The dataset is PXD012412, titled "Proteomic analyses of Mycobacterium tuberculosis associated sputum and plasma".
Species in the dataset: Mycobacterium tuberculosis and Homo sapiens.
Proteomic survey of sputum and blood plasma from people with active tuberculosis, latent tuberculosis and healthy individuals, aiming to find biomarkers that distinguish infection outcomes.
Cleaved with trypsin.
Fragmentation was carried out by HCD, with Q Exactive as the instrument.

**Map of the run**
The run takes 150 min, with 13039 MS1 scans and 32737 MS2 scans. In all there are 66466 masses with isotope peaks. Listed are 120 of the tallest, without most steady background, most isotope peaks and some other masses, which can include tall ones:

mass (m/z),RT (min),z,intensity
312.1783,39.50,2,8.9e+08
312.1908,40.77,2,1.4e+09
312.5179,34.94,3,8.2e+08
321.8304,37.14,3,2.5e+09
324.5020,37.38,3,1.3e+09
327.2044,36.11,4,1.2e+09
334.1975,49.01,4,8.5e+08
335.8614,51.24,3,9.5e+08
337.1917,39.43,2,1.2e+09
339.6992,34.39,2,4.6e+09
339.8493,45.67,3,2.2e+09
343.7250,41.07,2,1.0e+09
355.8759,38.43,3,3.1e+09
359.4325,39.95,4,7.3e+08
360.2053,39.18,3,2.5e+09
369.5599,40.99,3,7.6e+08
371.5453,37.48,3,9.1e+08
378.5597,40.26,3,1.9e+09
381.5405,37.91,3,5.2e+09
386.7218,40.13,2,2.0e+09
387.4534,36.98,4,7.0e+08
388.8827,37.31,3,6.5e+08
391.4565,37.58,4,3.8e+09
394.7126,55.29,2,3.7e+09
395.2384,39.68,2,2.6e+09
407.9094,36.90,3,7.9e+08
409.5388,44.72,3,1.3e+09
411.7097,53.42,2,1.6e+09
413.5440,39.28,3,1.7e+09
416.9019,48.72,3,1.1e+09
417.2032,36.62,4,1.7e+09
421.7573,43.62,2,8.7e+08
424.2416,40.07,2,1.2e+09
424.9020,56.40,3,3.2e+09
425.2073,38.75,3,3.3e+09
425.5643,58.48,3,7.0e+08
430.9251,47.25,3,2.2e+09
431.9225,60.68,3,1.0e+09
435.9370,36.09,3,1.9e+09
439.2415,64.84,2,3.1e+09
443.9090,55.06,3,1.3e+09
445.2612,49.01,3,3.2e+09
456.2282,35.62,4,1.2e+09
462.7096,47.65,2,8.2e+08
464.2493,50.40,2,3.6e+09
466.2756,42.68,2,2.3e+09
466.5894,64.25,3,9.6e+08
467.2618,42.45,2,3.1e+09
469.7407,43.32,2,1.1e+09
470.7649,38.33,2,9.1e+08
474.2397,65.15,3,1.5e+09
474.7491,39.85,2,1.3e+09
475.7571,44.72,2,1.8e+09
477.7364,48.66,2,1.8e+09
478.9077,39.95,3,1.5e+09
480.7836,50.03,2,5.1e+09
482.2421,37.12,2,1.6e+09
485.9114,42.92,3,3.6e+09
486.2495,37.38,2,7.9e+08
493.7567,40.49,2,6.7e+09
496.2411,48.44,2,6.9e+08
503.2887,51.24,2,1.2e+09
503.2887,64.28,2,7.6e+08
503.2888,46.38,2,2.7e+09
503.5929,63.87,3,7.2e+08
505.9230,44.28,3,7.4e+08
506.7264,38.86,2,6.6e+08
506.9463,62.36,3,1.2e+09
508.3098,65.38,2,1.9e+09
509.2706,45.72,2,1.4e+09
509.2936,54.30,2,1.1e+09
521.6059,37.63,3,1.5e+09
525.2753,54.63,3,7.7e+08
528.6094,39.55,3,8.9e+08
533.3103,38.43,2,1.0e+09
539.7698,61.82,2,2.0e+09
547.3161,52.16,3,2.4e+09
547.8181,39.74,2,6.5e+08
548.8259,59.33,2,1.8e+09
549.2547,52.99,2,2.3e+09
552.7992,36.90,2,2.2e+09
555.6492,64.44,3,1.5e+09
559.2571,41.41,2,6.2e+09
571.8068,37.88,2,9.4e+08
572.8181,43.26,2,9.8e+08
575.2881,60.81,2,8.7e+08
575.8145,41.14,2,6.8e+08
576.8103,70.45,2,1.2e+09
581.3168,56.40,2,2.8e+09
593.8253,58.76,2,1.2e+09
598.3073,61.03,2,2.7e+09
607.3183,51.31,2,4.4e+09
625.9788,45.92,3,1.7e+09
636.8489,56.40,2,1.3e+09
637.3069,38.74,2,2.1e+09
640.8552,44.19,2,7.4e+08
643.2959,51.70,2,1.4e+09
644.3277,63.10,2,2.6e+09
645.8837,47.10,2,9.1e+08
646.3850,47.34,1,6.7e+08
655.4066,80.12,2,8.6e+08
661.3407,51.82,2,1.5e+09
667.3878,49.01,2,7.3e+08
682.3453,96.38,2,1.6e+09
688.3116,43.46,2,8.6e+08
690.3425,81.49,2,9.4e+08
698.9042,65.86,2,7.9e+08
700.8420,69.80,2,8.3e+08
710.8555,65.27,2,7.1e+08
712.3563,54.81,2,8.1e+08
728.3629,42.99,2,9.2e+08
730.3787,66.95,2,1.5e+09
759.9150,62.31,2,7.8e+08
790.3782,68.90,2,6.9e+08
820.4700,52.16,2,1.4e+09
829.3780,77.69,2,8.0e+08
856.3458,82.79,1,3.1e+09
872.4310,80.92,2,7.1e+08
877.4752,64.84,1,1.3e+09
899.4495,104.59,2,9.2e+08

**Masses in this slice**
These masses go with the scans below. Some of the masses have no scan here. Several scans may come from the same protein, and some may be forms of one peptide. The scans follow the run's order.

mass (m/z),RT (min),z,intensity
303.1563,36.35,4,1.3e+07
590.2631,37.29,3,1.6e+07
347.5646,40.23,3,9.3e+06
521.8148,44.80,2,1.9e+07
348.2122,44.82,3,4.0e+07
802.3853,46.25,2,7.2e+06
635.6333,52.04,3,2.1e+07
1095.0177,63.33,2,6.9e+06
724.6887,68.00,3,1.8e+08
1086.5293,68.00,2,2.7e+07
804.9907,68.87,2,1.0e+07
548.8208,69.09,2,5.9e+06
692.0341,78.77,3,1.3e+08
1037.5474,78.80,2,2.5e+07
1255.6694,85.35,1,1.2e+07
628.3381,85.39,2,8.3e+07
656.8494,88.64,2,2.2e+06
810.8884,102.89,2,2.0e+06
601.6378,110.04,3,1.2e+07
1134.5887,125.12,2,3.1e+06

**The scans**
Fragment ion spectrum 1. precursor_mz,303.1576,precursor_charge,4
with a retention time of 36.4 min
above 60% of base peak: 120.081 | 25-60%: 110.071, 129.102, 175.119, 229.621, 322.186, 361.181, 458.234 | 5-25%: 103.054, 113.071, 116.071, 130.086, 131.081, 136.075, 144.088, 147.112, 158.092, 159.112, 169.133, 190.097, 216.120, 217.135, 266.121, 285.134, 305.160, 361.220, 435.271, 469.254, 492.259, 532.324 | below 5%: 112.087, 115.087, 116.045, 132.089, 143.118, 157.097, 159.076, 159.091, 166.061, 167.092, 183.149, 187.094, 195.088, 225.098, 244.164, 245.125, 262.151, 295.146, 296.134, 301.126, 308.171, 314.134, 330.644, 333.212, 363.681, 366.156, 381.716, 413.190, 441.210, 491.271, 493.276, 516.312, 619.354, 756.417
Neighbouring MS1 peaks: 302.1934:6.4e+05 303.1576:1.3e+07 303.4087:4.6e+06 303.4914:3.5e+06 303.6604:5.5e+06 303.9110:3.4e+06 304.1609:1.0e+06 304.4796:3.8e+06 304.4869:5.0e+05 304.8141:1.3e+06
Ion assignments: y1 +R 175.119, y2 +F 322.186, y3 +L 435.271, y4 +P 532.324, y5 +S 619.354, y6 +H 756.417, b2 +GT 159.076, b6^2 296.134, y1-NH3 158.092, y2-NH3 305.160, b7-H2O^2 330.644, a2 131.081, Imm-H 110.071, Imm-R-NH3 112.087, Imm-F 120.081
Sequence: GTTGHHSPLFR
Confidence in the match: 0.99
Alternative assignments: none
From: Chitinase-3-like protein 1 (CHI3L1, P36222)

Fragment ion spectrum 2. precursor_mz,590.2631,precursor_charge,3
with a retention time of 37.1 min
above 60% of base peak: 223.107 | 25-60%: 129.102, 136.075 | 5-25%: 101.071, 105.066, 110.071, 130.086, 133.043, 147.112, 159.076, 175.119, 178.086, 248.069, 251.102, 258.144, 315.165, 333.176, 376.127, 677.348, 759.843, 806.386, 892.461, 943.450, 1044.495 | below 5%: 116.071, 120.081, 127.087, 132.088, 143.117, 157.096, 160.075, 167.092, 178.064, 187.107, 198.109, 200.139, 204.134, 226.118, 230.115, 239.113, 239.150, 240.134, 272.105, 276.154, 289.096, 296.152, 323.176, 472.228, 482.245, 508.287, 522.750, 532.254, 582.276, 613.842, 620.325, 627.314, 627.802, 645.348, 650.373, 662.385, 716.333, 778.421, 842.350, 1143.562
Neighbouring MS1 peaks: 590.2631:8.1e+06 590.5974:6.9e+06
Ion assignments: y1 +K 147.112, y2 +E[Carbamidomethyl] 333.176, y2^2 167.092, y5 +STV 620.325, y6 +G 677.348, y7 +E 806.386, y8 +H 943.450, y8^2 472.228, y9 +T 1044.495, y9^2 522.750, y10 +V 1143.562, y12^2 +C[Carbamidomethyl]Q 716.333, y13^2 +S 759.843, b2 +SY 251.102, y1-H2O 129.102, y1-NH3 130.086, y2-H2O 315.165, y4-H2O^2 258.144, y11-H2O^2 627.314, y11-NH3^2 627.802, a2 223.107, int. TH 239.113, int. SC[Carbamidomethyl] 248.069, int. C[Carbamidomethyl]Q 289.096, int. SC[Carbamidomethyl]Q 376.127, Imm-Q 101.071, Imm-H 110.071, Imm-C(cam) 133.043, Imm-Y 136.075
Sequence: SYSC[Carbamidomethyl]QVTHEGSTVE[Carbamidomethyl]K
Confidence in the match: 0.70
Alternative assignments: other [0.30]
From: Immunoglobulin lambda-1 light chain (P0DOX8) (or a close relative), if the peptide is right

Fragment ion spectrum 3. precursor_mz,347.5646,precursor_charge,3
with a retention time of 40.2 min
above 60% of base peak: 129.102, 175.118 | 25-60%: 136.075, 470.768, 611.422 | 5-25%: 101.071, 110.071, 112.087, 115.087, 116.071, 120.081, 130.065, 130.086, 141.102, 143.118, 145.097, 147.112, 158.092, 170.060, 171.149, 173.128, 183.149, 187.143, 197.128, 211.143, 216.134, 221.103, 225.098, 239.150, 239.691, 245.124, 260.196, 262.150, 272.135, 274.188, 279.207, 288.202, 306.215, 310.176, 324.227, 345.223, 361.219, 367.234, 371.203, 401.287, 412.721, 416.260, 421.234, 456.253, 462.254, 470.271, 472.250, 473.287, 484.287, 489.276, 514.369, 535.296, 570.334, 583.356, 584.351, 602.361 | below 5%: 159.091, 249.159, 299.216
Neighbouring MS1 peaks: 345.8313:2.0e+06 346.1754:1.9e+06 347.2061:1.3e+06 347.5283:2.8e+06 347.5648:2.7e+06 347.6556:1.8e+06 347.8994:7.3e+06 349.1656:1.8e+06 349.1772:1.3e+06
Ion assignments: y1 +K 147.112, y3^2 +VV 173.128, b3 +[Carbamidomethyl]-QGK 371.203, b4 +V 470.271, b5 +I 583.356, y1-H2O 129.102, y1-NH3 130.086, b2-H2O 225.098, a1 158.092, Imm-Q 101.071
Sequence: [Carbamidomethyl]-QGKVIIVVK
Confidence in the match: 0.40
Alternative assignments: LIKDGLIIR [0.25]; other [0.35]
From: Trifunctional enzyme subunit alpha, mitochondrial (HADHA, P40939), if the peptide is right

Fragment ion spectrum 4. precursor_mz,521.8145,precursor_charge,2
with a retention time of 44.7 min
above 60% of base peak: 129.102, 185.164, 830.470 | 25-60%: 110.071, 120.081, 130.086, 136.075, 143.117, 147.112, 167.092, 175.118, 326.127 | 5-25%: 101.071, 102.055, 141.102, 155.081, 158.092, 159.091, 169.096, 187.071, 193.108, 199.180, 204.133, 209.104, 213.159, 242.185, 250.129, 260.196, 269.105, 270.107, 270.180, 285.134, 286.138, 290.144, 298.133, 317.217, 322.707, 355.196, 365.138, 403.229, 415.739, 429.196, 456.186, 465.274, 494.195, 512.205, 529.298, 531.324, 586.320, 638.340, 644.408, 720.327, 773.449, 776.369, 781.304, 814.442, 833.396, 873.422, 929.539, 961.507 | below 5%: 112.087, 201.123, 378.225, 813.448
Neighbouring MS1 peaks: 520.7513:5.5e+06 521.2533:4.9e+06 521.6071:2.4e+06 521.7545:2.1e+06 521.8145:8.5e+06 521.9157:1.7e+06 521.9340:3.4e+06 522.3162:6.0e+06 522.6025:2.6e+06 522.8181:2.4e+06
Ion assignments: y1 +R 175.118, y2 +D 290.144, y3 +L 403.229, y4 +K 531.324, y5 +L 644.408, y5^2 322.707, y6 +E 773.449, y7 +G 830.470, y7^2 415.739, y8 +V 929.539, y8^2 465.274, b2 +LV 213.159, b3 +G 270.180, y1-NH3 158.092, y6-H2O^2 378.225, y7-NH3 813.448, a2 185.164, a3 242.185, int. VGE 286.138, Imm-E 102.055, Imm-R-NH3 112.087
Sequence: LVGELKLDR
Confidence in the match: 0.99
Alternative assignments: none
From: Bactericidal permeability-increasing protein (BPI, P17213)

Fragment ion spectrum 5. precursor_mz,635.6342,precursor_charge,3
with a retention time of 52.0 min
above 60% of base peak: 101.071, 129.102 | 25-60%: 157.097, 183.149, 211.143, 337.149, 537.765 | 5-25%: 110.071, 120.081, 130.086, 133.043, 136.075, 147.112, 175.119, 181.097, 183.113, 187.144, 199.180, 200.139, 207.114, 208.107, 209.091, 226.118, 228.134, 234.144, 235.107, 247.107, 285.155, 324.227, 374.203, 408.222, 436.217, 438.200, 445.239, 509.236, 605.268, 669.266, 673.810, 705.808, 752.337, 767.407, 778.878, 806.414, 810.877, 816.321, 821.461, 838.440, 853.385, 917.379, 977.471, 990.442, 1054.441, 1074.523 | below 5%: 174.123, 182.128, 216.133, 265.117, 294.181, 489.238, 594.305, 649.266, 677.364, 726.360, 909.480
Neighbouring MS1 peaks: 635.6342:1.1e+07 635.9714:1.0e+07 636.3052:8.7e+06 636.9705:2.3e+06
Ion assignments: y1 +K 147.112, y2 +S 234.144, y4 +GM[Oxidation] 438.200, y5 +A 509.236, y6 +C[Carbamidomethyl] 669.266, y8 +TF 917.379, y9 +H 1054.441, y11^2 +NE 649.266, y12^2 +L 705.808, y14^2 +PI 810.877, b2 +GV 157.097, b3 +Q 285.155, y1-NH3 130.086, y2-H2O 216.133, y4-CH4SO 374.203, y5-CH4SO 445.239, y6-CH4SO 605.268, y7-CH4SO 752.337, y8-CH4SO 853.385, y9-CH4SO 990.442, y12-CH4SO^2 673.810, y14-CH4SO^2 778.878, a2 129.102, int. PIL 324.227, Imm-Q 101.071, Imm-H 110.071, Imm-F 120.081, Imm-C(cam) 133.043
Sequence: GVQPILNEHTFC[Carbamidomethyl]AGM[Oxidation]SK
Confidence in the match: 0.99
Alternative assignments: none
From: Haptoglobin (HP, P00738)

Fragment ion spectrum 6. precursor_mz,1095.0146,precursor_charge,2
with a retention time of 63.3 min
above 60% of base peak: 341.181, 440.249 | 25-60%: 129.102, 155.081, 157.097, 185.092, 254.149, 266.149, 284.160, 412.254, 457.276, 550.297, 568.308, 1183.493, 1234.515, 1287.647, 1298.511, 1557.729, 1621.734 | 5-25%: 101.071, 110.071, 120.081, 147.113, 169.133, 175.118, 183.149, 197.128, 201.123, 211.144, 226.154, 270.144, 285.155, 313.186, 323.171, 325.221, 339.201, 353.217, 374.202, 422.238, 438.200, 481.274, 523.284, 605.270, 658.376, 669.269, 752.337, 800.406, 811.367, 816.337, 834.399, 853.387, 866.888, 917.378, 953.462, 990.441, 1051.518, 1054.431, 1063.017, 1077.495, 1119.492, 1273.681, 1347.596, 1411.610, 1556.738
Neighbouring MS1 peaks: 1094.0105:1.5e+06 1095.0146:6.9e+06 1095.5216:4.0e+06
Compared with scan 5, the neutral mass is about 284.13 Da heavier. Shared peaks include scan 5's y1, y4, y6 and y8.
Ion assignments: y1 +K 147.113, y4 +GM[Oxidation]S 438.200, y6 +C[Carbamidomethyl]A 669.269, y7 +F 816.337, y8 +T 917.378, y10 +EH 1183.493, y11 +N[Deamidated] 1298.511, y14 +PIL 1621.734, y14^2 811.367, b2 +SP 185.092, b3 +V 284.160, b4 +G 341.181, b5 +V 440.249, b6 +Q 568.308, y1-H2O 129.102, y4-CH4SO 374.202, y6-CH4SO 605.270, y7-CH4SO 752.337, y8-CH4SO 853.387, y9-CH4SO 990.441, y10-CH4SO 1119.492, y11-CH4SO 1234.515, y12-CH4SO 1347.596, y14-CH4SO 1557.729, y15-NH3^2 866.888, b3-H2O 266.149, b4-H2O 323.171, b5-H2O 422.238, b6-H2O 550.297, a2 157.097, a4 313.186, a5 412.254, p-CH4SO^2 1063.017, int. PV-CO 169.133, int. PI-CO 183.149, int. PV 197.128, int. PI 211.144, int. PVG 254.149, int. GVQ 285.155, int. QPI 339.201, int. PVGV 353.217, int. PVGVQ 481.274, Imm-Q 101.071, Imm-H 110.071, Imm-F 120.081
Sequence: SPVGVQPILN[Deamidated]EHTFC[Carbamidomethyl]AGM[Oxidation]SK
Confidence in the match: 0.99
Alternative assignments: none
From: Haptoglobin (HP, P00738)

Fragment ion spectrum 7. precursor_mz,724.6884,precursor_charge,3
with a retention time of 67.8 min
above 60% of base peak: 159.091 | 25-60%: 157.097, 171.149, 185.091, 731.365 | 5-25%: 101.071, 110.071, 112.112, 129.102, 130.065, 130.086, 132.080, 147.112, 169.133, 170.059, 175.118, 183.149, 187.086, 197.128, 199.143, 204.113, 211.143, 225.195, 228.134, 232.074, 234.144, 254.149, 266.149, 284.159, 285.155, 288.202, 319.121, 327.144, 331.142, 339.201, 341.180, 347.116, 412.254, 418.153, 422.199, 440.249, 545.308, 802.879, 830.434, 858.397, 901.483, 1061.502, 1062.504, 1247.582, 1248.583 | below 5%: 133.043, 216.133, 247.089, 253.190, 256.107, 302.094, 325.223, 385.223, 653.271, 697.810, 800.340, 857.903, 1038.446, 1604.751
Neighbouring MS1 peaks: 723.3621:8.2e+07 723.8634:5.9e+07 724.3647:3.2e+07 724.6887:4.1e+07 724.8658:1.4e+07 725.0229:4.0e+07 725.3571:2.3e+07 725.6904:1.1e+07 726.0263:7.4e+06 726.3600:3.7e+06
Relative to scan 6, this peptide measures about 16.97 Da lighter. Shared peaks include scan 6's b2, b3, b4, b5 and y1. Shifted by that mass, divided by the ion's charge: scan 6's y14 to 1604.751, y14^2 to 802.879.
Ion assignments: y1 +K 147.112, y2 +S 234.144, y6 653.271, y6^2 327.144, y7 +F 800.340, y9 +HT 1038.446, y12^2 +LNE 697.810, y14 +PI 1604.751, y14^2 802.879, b2 +SP 185.091, b3 +V 284.159, b4 +G 341.180, b5 +V 440.249, y1-H2O 129.102, y1-NH3 130.086, y2-H2O 216.133, y15-H2O^2 857.903, y15-NH3^2 858.397, b3-H2O 266.149, a2 157.097, a5 412.254, int. PVG 254.149, int. GVQ 285.155, int. QPI 339.201, Imm-Q 101.071, Imm-H 110.071, Imm-C(cam) 133.043
Sequence: SPVGVQPILNEHTFC[Carbamidomethyl]AGMSK
Confidence in the match: 0.99
Alternative assignments: none
From: Haptoglobin (HP, P00738)
Probable co-eluting peptide: VVWC[Carbamidomethyl]AVGEQELR (2+, m/z 723.36): y1 175.118, b2 199.143, y2 288.202, b3 385.223, y6 731.365, y7 830.434, y9 1061.502, y10 1247.582

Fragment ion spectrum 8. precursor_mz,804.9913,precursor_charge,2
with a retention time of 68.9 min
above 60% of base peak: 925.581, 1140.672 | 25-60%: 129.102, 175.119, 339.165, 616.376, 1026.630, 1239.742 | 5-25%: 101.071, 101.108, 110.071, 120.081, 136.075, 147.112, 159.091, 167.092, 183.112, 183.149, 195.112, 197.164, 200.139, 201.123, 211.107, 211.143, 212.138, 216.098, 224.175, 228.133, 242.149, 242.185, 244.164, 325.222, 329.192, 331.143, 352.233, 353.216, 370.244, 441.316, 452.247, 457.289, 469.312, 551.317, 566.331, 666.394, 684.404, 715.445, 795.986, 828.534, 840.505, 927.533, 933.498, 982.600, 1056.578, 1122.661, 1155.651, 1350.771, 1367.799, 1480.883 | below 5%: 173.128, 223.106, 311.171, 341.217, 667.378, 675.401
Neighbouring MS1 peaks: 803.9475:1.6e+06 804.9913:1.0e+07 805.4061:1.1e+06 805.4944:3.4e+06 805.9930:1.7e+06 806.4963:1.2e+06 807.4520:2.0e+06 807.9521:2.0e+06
Ion assignments: y1 +R 175.119, y6 616.376, y7 +V 715.445, y8 +L 828.534, y9 +P 925.581, y10 +T 1026.630, y11 +N 1140.672, y12 +V 1239.742, y13 +Q 1367.799, y14 +L 1480.883, b2 +KL 242.185, b3 +Q 370.244, b4 +V 469.312, b6 +NT 684.404, y11-H2O 1122.661, y13-NH3 1350.771, y13-H2O^2 675.401, b2-H2O 224.175, b3-H2O 352.233, b3-NH3 353.216, b5-NH3 566.331, b6-H2O 666.394, b6-NH3 667.378, a1 101.108, a4 441.316, p-H2O^2 795.986, int. SL-CO 173.128, int. SL-H2O 183.112, int. PL-CO 183.149, int. QV-CO 200.139, int. SL 201.123, int. PL 211.143, int. NT 216.098, int. QV 228.133, int. LQ 242.149, int. LQV 341.217, Imm-Q 101.071
Sequence: KLQVNTPLVGASLLR
Confidence in the match: 0.99
Alternative assignments: none
From: BPI fold-containing family A member 1 (BPIFA1, Q9NP55)

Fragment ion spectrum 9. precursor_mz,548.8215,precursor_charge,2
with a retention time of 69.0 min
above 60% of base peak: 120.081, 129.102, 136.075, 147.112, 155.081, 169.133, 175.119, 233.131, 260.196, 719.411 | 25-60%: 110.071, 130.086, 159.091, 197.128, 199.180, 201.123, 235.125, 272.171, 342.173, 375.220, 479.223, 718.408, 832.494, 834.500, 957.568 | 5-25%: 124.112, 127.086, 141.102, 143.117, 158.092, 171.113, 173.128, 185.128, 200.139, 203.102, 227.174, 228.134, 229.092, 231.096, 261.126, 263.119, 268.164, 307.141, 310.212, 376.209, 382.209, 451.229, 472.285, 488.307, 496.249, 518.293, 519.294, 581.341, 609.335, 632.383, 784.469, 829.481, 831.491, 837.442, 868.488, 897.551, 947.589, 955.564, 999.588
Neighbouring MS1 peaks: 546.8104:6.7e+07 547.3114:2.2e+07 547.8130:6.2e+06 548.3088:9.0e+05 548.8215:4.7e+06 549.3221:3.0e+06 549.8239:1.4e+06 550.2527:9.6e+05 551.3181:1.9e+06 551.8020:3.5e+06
Ion assignments: y1 +K 147.112, y2 +I 260.196, y3 +D 375.220, y4 +I 488.307, y7 +NNI 829.481, y9 +GL 999.588, b2 +PG 155.081, b3 +L 268.164, b4 +N 382.209, b5 +N 496.249, b6 +I 609.335, b8 +ID 837.442, y1-H2O 129.102, y1-NH3 130.086, b5-NH3 479.223, a2 127.086, a6 581.341, int. LNN 342.173
Sequence: PGLNNIIDIK
Confidence in the match: 0.99
Alternative assignments: none
From: BPI fold-containing family A member 1 (BPIFA1, Q9NP55)

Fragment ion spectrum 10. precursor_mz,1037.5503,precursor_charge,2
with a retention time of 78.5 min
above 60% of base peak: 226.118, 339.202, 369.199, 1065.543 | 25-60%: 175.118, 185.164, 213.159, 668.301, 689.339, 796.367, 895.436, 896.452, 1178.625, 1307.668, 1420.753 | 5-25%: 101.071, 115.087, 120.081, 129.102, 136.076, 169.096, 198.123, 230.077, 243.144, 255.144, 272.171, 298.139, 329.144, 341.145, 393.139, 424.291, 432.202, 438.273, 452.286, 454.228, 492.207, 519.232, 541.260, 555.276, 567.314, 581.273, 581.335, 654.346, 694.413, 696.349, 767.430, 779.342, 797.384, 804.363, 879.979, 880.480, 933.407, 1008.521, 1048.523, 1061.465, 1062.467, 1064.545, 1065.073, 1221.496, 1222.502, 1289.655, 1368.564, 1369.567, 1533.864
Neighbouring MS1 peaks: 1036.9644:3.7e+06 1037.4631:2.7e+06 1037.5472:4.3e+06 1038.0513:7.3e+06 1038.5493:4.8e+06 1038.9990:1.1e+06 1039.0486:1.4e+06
Ion assignments: y1 +R 175.118, y3 +GH 369.199, y5 +PD 581.273, y7 +QS 796.367, y8 +V 895.436, y9 +L 1008.521, y10 +G 1065.543, y11 +L 1178.625, y12 +E 1307.668, y13 +L 1420.753, y16^2 +PQL 879.979, b5 541.260, b6 +L 654.346, b7 +L 767.430, y7-NH3 779.342, y10-NH3 1048.523, y12-H2O 1289.655, b3-H2O 298.139, int. LV-CO 185.164, int. PQ-CO 198.123, int. LV 213.159, int. PQ 226.118, int. PQL 339.202, int. DPQ 341.145, int. PQLL 452.286, int. DPQL 454.228, int. PQLLEL 694.413, Imm-Q 101.071, y16^2 13C 880.480
Sequence: VTDPQLLELGLVQSPDGHR
Confidence in the match: 0.99
Alternative assignments: none
From: BPI fold-containing family A member 1 (BPIFA1, Q9NP55)

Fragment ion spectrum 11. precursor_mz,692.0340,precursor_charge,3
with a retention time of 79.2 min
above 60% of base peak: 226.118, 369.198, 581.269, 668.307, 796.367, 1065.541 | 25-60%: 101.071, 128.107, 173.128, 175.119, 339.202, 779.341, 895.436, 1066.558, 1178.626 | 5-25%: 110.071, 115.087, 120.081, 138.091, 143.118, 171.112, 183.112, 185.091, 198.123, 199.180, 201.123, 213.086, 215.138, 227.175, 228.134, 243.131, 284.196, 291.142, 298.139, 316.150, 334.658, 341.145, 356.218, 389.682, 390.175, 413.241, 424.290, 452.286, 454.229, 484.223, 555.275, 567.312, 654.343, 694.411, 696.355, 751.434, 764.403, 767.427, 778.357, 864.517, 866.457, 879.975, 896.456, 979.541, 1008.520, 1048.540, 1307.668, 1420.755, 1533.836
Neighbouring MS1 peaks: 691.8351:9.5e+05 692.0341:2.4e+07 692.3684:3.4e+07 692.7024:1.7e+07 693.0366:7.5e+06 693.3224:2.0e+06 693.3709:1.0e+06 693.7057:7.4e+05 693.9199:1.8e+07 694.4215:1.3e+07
The same neutral mass as scan 10, in a different charge state. Shared peaks include scan 10's y7, y8, y9, y10, y11, y12, y13 and y16^2.
Ion assignments: y1 +R 175.119, y3 +GH 369.198, y4 +D 484.223, y5^2 +P 291.142, y6 +S 668.307, y6^2 334.658, y7 +Q 796.367, y8 +V 895.436, y9 +L 1008.520, y10 +G 1065.541, y11 +L 1178.626, y12 +E 1307.668, y13 +L 1420.755, y14 +L 1533.836, y16^2 +PQ 879.975, b2 +VT 201.123, b3 +D 316.150, b6 +PQL 654.343, b7 +L 767.427, y7-H2O 778.357, y7-NH3 779.341, y7-H2O^2 389.682, y7-NH3^2 390.175, b2-H2O 183.112, b3-H2O 298.139, a2 173.128, int. LG-CO 143.118, int. LG 171.112, int. SP 185.091, int. PQ-CO 198.123, int. LL-CO 199.180, int. DP 213.086, int. LE-CO 215.138, int. PQ 226.118, int. LL 227.175, int. VQ 228.134, int. LE 243.131, int. LGL 284.196, int. PQL 339.202, int. DPQ 341.145, int. LLE 356.218, int. LELG 413.241, int. PQLL 452.286, int. DPQL 454.229, int. PQLLEL 694.411, Imm-Q 101.071, Imm-H 110.071
Sequence: VTDPQLLELGLVQSPDGHR
Confidence in the match: 0.99
Alternative assignments: none
From: BPI fold-containing family A member 1 (BPIFA1, Q9NP55)

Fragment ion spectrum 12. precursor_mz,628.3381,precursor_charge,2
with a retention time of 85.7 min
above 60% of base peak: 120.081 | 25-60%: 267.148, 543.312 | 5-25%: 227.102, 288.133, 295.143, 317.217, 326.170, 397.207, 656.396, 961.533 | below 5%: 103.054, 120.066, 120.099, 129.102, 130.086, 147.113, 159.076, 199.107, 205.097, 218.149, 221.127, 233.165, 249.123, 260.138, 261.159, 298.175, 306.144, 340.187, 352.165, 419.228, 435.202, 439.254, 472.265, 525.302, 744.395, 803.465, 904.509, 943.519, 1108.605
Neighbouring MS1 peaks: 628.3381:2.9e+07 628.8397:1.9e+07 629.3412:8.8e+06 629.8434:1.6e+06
Ion assignments: y1 +K 147.113, y2 +A 218.149, y3 +V 317.217, y5 +PE 543.312, y6 +L 656.396, y7 +F 803.465, y8 +T 904.509, y9 +G 961.533, y10 +F 1108.605, b2 +FF 295.143, b3 +G 352.165, y1-H2O 129.102, y1-NH3 130.086, y5-H2O 525.302, y9-H2O 943.519, y9-H2O^2 472.265, b4-H2O 435.202, a2 267.148, int. GT 159.076, int. PE-CO 199.107, int. FG 205.097, int. TF-CO 221.127, int. PE 227.102, int. FL-CO 233.165, int. TF 249.123, int. FL 261.159, int. FGT-H2O 288.133, int. FGT 306.144, int. PEV 326.170, int. LPE 340.187, int. PEVA 397.207, int. GTFL 419.228, int. LPEV 439.254, Imm-F 120.081
Sequence: FFGTFLPEVAK
Confidence in the match: 0.99
Alternative assignments: none
From: Bactericidal permeability-increasing protein (BPI, P17213)

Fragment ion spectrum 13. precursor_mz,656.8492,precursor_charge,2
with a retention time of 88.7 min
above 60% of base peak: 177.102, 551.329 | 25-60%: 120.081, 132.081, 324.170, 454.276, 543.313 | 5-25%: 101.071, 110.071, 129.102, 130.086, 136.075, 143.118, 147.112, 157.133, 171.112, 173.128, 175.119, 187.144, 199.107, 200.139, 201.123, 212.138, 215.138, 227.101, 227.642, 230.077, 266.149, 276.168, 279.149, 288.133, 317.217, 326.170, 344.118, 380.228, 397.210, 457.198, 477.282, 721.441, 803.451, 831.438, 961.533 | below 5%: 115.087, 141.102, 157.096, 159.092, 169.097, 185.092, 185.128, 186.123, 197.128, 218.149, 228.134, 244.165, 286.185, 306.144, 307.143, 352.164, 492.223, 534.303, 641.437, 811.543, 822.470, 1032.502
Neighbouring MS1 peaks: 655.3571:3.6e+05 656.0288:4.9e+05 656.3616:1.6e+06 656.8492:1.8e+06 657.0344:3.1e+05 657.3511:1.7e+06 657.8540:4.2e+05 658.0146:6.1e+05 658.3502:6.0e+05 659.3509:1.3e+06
Relative to scan 12, the neutral mass is about 57.02 Da heavier. The peaks in common include that scan's y1, y2, y3, y5 and y9. Shifted by that mass: scan 12's b2 to 352.164.
Ion assignments: y1 +K 147.112, y2 +A 218.149, y3 +V 317.217, y5 +PE 543.313, y9 961.533, b2 +[Carbamidomethyl]-FF 352.164, y1-H2O 129.102, y1-NH3 130.086, y2-H2O 200.139, y2-NH3 201.123, b4-H2O 492.223, a1 177.102, a2 324.170, int. FGT-H2O 288.133, int. FGT 306.144, int. PEV 326.170, int. PEVA 397.210, Imm-F 120.081
Sequence: [Carbamidomethyl]-FFGTFLPEVAK
Confidence in the match: 0.70
Alternative assignments: other [0.30]
From: Bactericidal permeability-increasing protein (BPI, P17213), if the peptide is right

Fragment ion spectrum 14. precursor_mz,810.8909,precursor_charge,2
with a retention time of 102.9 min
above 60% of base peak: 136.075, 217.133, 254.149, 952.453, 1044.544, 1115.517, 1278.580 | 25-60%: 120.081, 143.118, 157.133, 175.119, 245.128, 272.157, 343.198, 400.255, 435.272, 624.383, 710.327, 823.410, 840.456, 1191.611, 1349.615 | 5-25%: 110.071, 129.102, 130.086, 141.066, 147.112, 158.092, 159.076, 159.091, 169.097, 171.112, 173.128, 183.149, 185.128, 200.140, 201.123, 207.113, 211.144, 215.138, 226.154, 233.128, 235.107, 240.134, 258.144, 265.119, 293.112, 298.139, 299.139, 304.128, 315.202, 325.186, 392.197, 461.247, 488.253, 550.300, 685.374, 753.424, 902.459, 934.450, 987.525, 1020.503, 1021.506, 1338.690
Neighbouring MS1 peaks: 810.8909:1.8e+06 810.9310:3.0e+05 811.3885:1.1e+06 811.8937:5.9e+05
Ion assignments: y1 +R 175.119, y3 +FL 435.272, y4 +D 550.300, y5 +C[Carbamidomethyl] 710.327, y6 +I 823.410, y7 +E 952.453, y8 +Y 1115.517, y9 +Y 1278.580, y10 +A 1349.615, b2 +GT 159.076, b3 +L 272.157, b4 +A 343.198, y1-NH3 158.092, y7-H2O 934.450, b2-H2O 141.066, b3-H2O 254.149, b4-H2O 325.186, b5-H2O 488.253, a4 315.202, int. LA-CO 157.133, int. LA 185.128, int. AY-CO 207.113, int. TL 215.138, int. AY 235.107, int. YE-CO 265.119, int. YE 293.112, Imm-F 120.081, Imm-Y 136.075
Sequence: GTLAYYEIC[Carbamidomethyl]DFLR
Confidence in the match: 0.99
Alternative assignments: none
From: Chitinase-3-like protein 1 (CHI3L1, P36222)

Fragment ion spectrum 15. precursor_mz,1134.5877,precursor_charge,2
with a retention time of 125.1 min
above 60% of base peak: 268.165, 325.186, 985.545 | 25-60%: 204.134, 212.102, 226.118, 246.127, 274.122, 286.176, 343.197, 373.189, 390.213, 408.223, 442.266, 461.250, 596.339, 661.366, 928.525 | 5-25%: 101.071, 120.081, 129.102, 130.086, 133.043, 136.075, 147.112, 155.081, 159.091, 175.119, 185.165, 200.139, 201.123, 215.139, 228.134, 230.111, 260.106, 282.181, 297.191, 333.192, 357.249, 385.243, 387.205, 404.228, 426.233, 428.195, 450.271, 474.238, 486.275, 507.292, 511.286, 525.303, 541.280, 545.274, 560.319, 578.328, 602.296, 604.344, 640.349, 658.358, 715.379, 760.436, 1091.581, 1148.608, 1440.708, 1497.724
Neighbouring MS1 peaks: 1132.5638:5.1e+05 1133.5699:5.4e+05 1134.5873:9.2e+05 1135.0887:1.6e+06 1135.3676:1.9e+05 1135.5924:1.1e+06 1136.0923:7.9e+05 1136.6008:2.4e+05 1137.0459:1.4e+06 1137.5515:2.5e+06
Ion assignments: none made
Sequence: unidentified

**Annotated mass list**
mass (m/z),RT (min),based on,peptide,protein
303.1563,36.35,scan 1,GTTGHHSPLFR,CHI3L1
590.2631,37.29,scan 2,SYSC[Carbamidomethyl]QVTHEGSTVE[Carbamidomethyl]K (uncertain),"Immunoglobulin lambda-1 light chain (P0DOX8) (or a close relative), if the peptide is right"
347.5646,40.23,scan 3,[Carbamidomethyl]-QGKVIIVVK (only a guess),"HADHA, if the peptide is right"
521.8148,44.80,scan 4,LVGELKLDR,BPI
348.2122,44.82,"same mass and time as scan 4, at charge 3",LVGELKLDR,BPI
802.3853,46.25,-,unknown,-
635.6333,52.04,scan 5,GVQPILNEHTFC[Carbamidomethyl]AGM[Oxidation]SK,HP
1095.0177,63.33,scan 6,SPVGVQPILN[Deamidated]EHTFC[Carbamidomethyl]AGM[Oxidation]SK,HP
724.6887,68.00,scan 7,SPVGVQPILNEHTFC[Carbamidomethyl]AGMSK,HP
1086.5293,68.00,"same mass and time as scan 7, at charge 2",SPVGVQPILNEHTFC[Carbamidomethyl]AGMSK,HP
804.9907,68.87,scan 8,KLQVNTPLVGASLLR,BPIFA1
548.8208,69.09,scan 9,PGLNNIIDIK,BPIFA1
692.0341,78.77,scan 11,VTDPQLLELGLVQSPDGHR,BPIFA1
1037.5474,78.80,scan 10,VTDPQLLELGLVQSPDGHR,BPIFA1
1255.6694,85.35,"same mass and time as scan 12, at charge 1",FFGTFLPEVAK,BPI
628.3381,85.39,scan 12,FFGTFLPEVAK,BPI
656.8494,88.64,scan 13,[Carbamidomethyl]-FFGTFLPEVAK (uncertain),"BPI, if the peptide is right"
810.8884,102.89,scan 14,GTLAYYEIC[Carbamidomethyl]DFLR,CHI3L1
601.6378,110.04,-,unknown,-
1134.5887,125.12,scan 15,unknown,-

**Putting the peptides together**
- Scans 1 and 14: 2 peptides of Chitinase-3-like protein 1 (CHI3L1, P36222). These scans cover residues 214-224 and 292-304 of its 383 residues.
- Scans 4 and 12: 2 peptides of Bactericidal permeability-increasing protein (BPI, P17213). These scans cover residues 328-338 and 406-414 of its 487 residues. Scan 13 may belong here too.
- Scans 5, 6 and 7: 2 peptides of Haptoglobin (HP, P00738). These scans cover residues 326-345 of its 406 residues.
- Scans 8, 9, 10 and 11: 3 peptides of BPI fold-containing family A member 1 (BPIFA1, Q9NP55). These scans cover residues 100-128 and 138-152 of its 256 residues.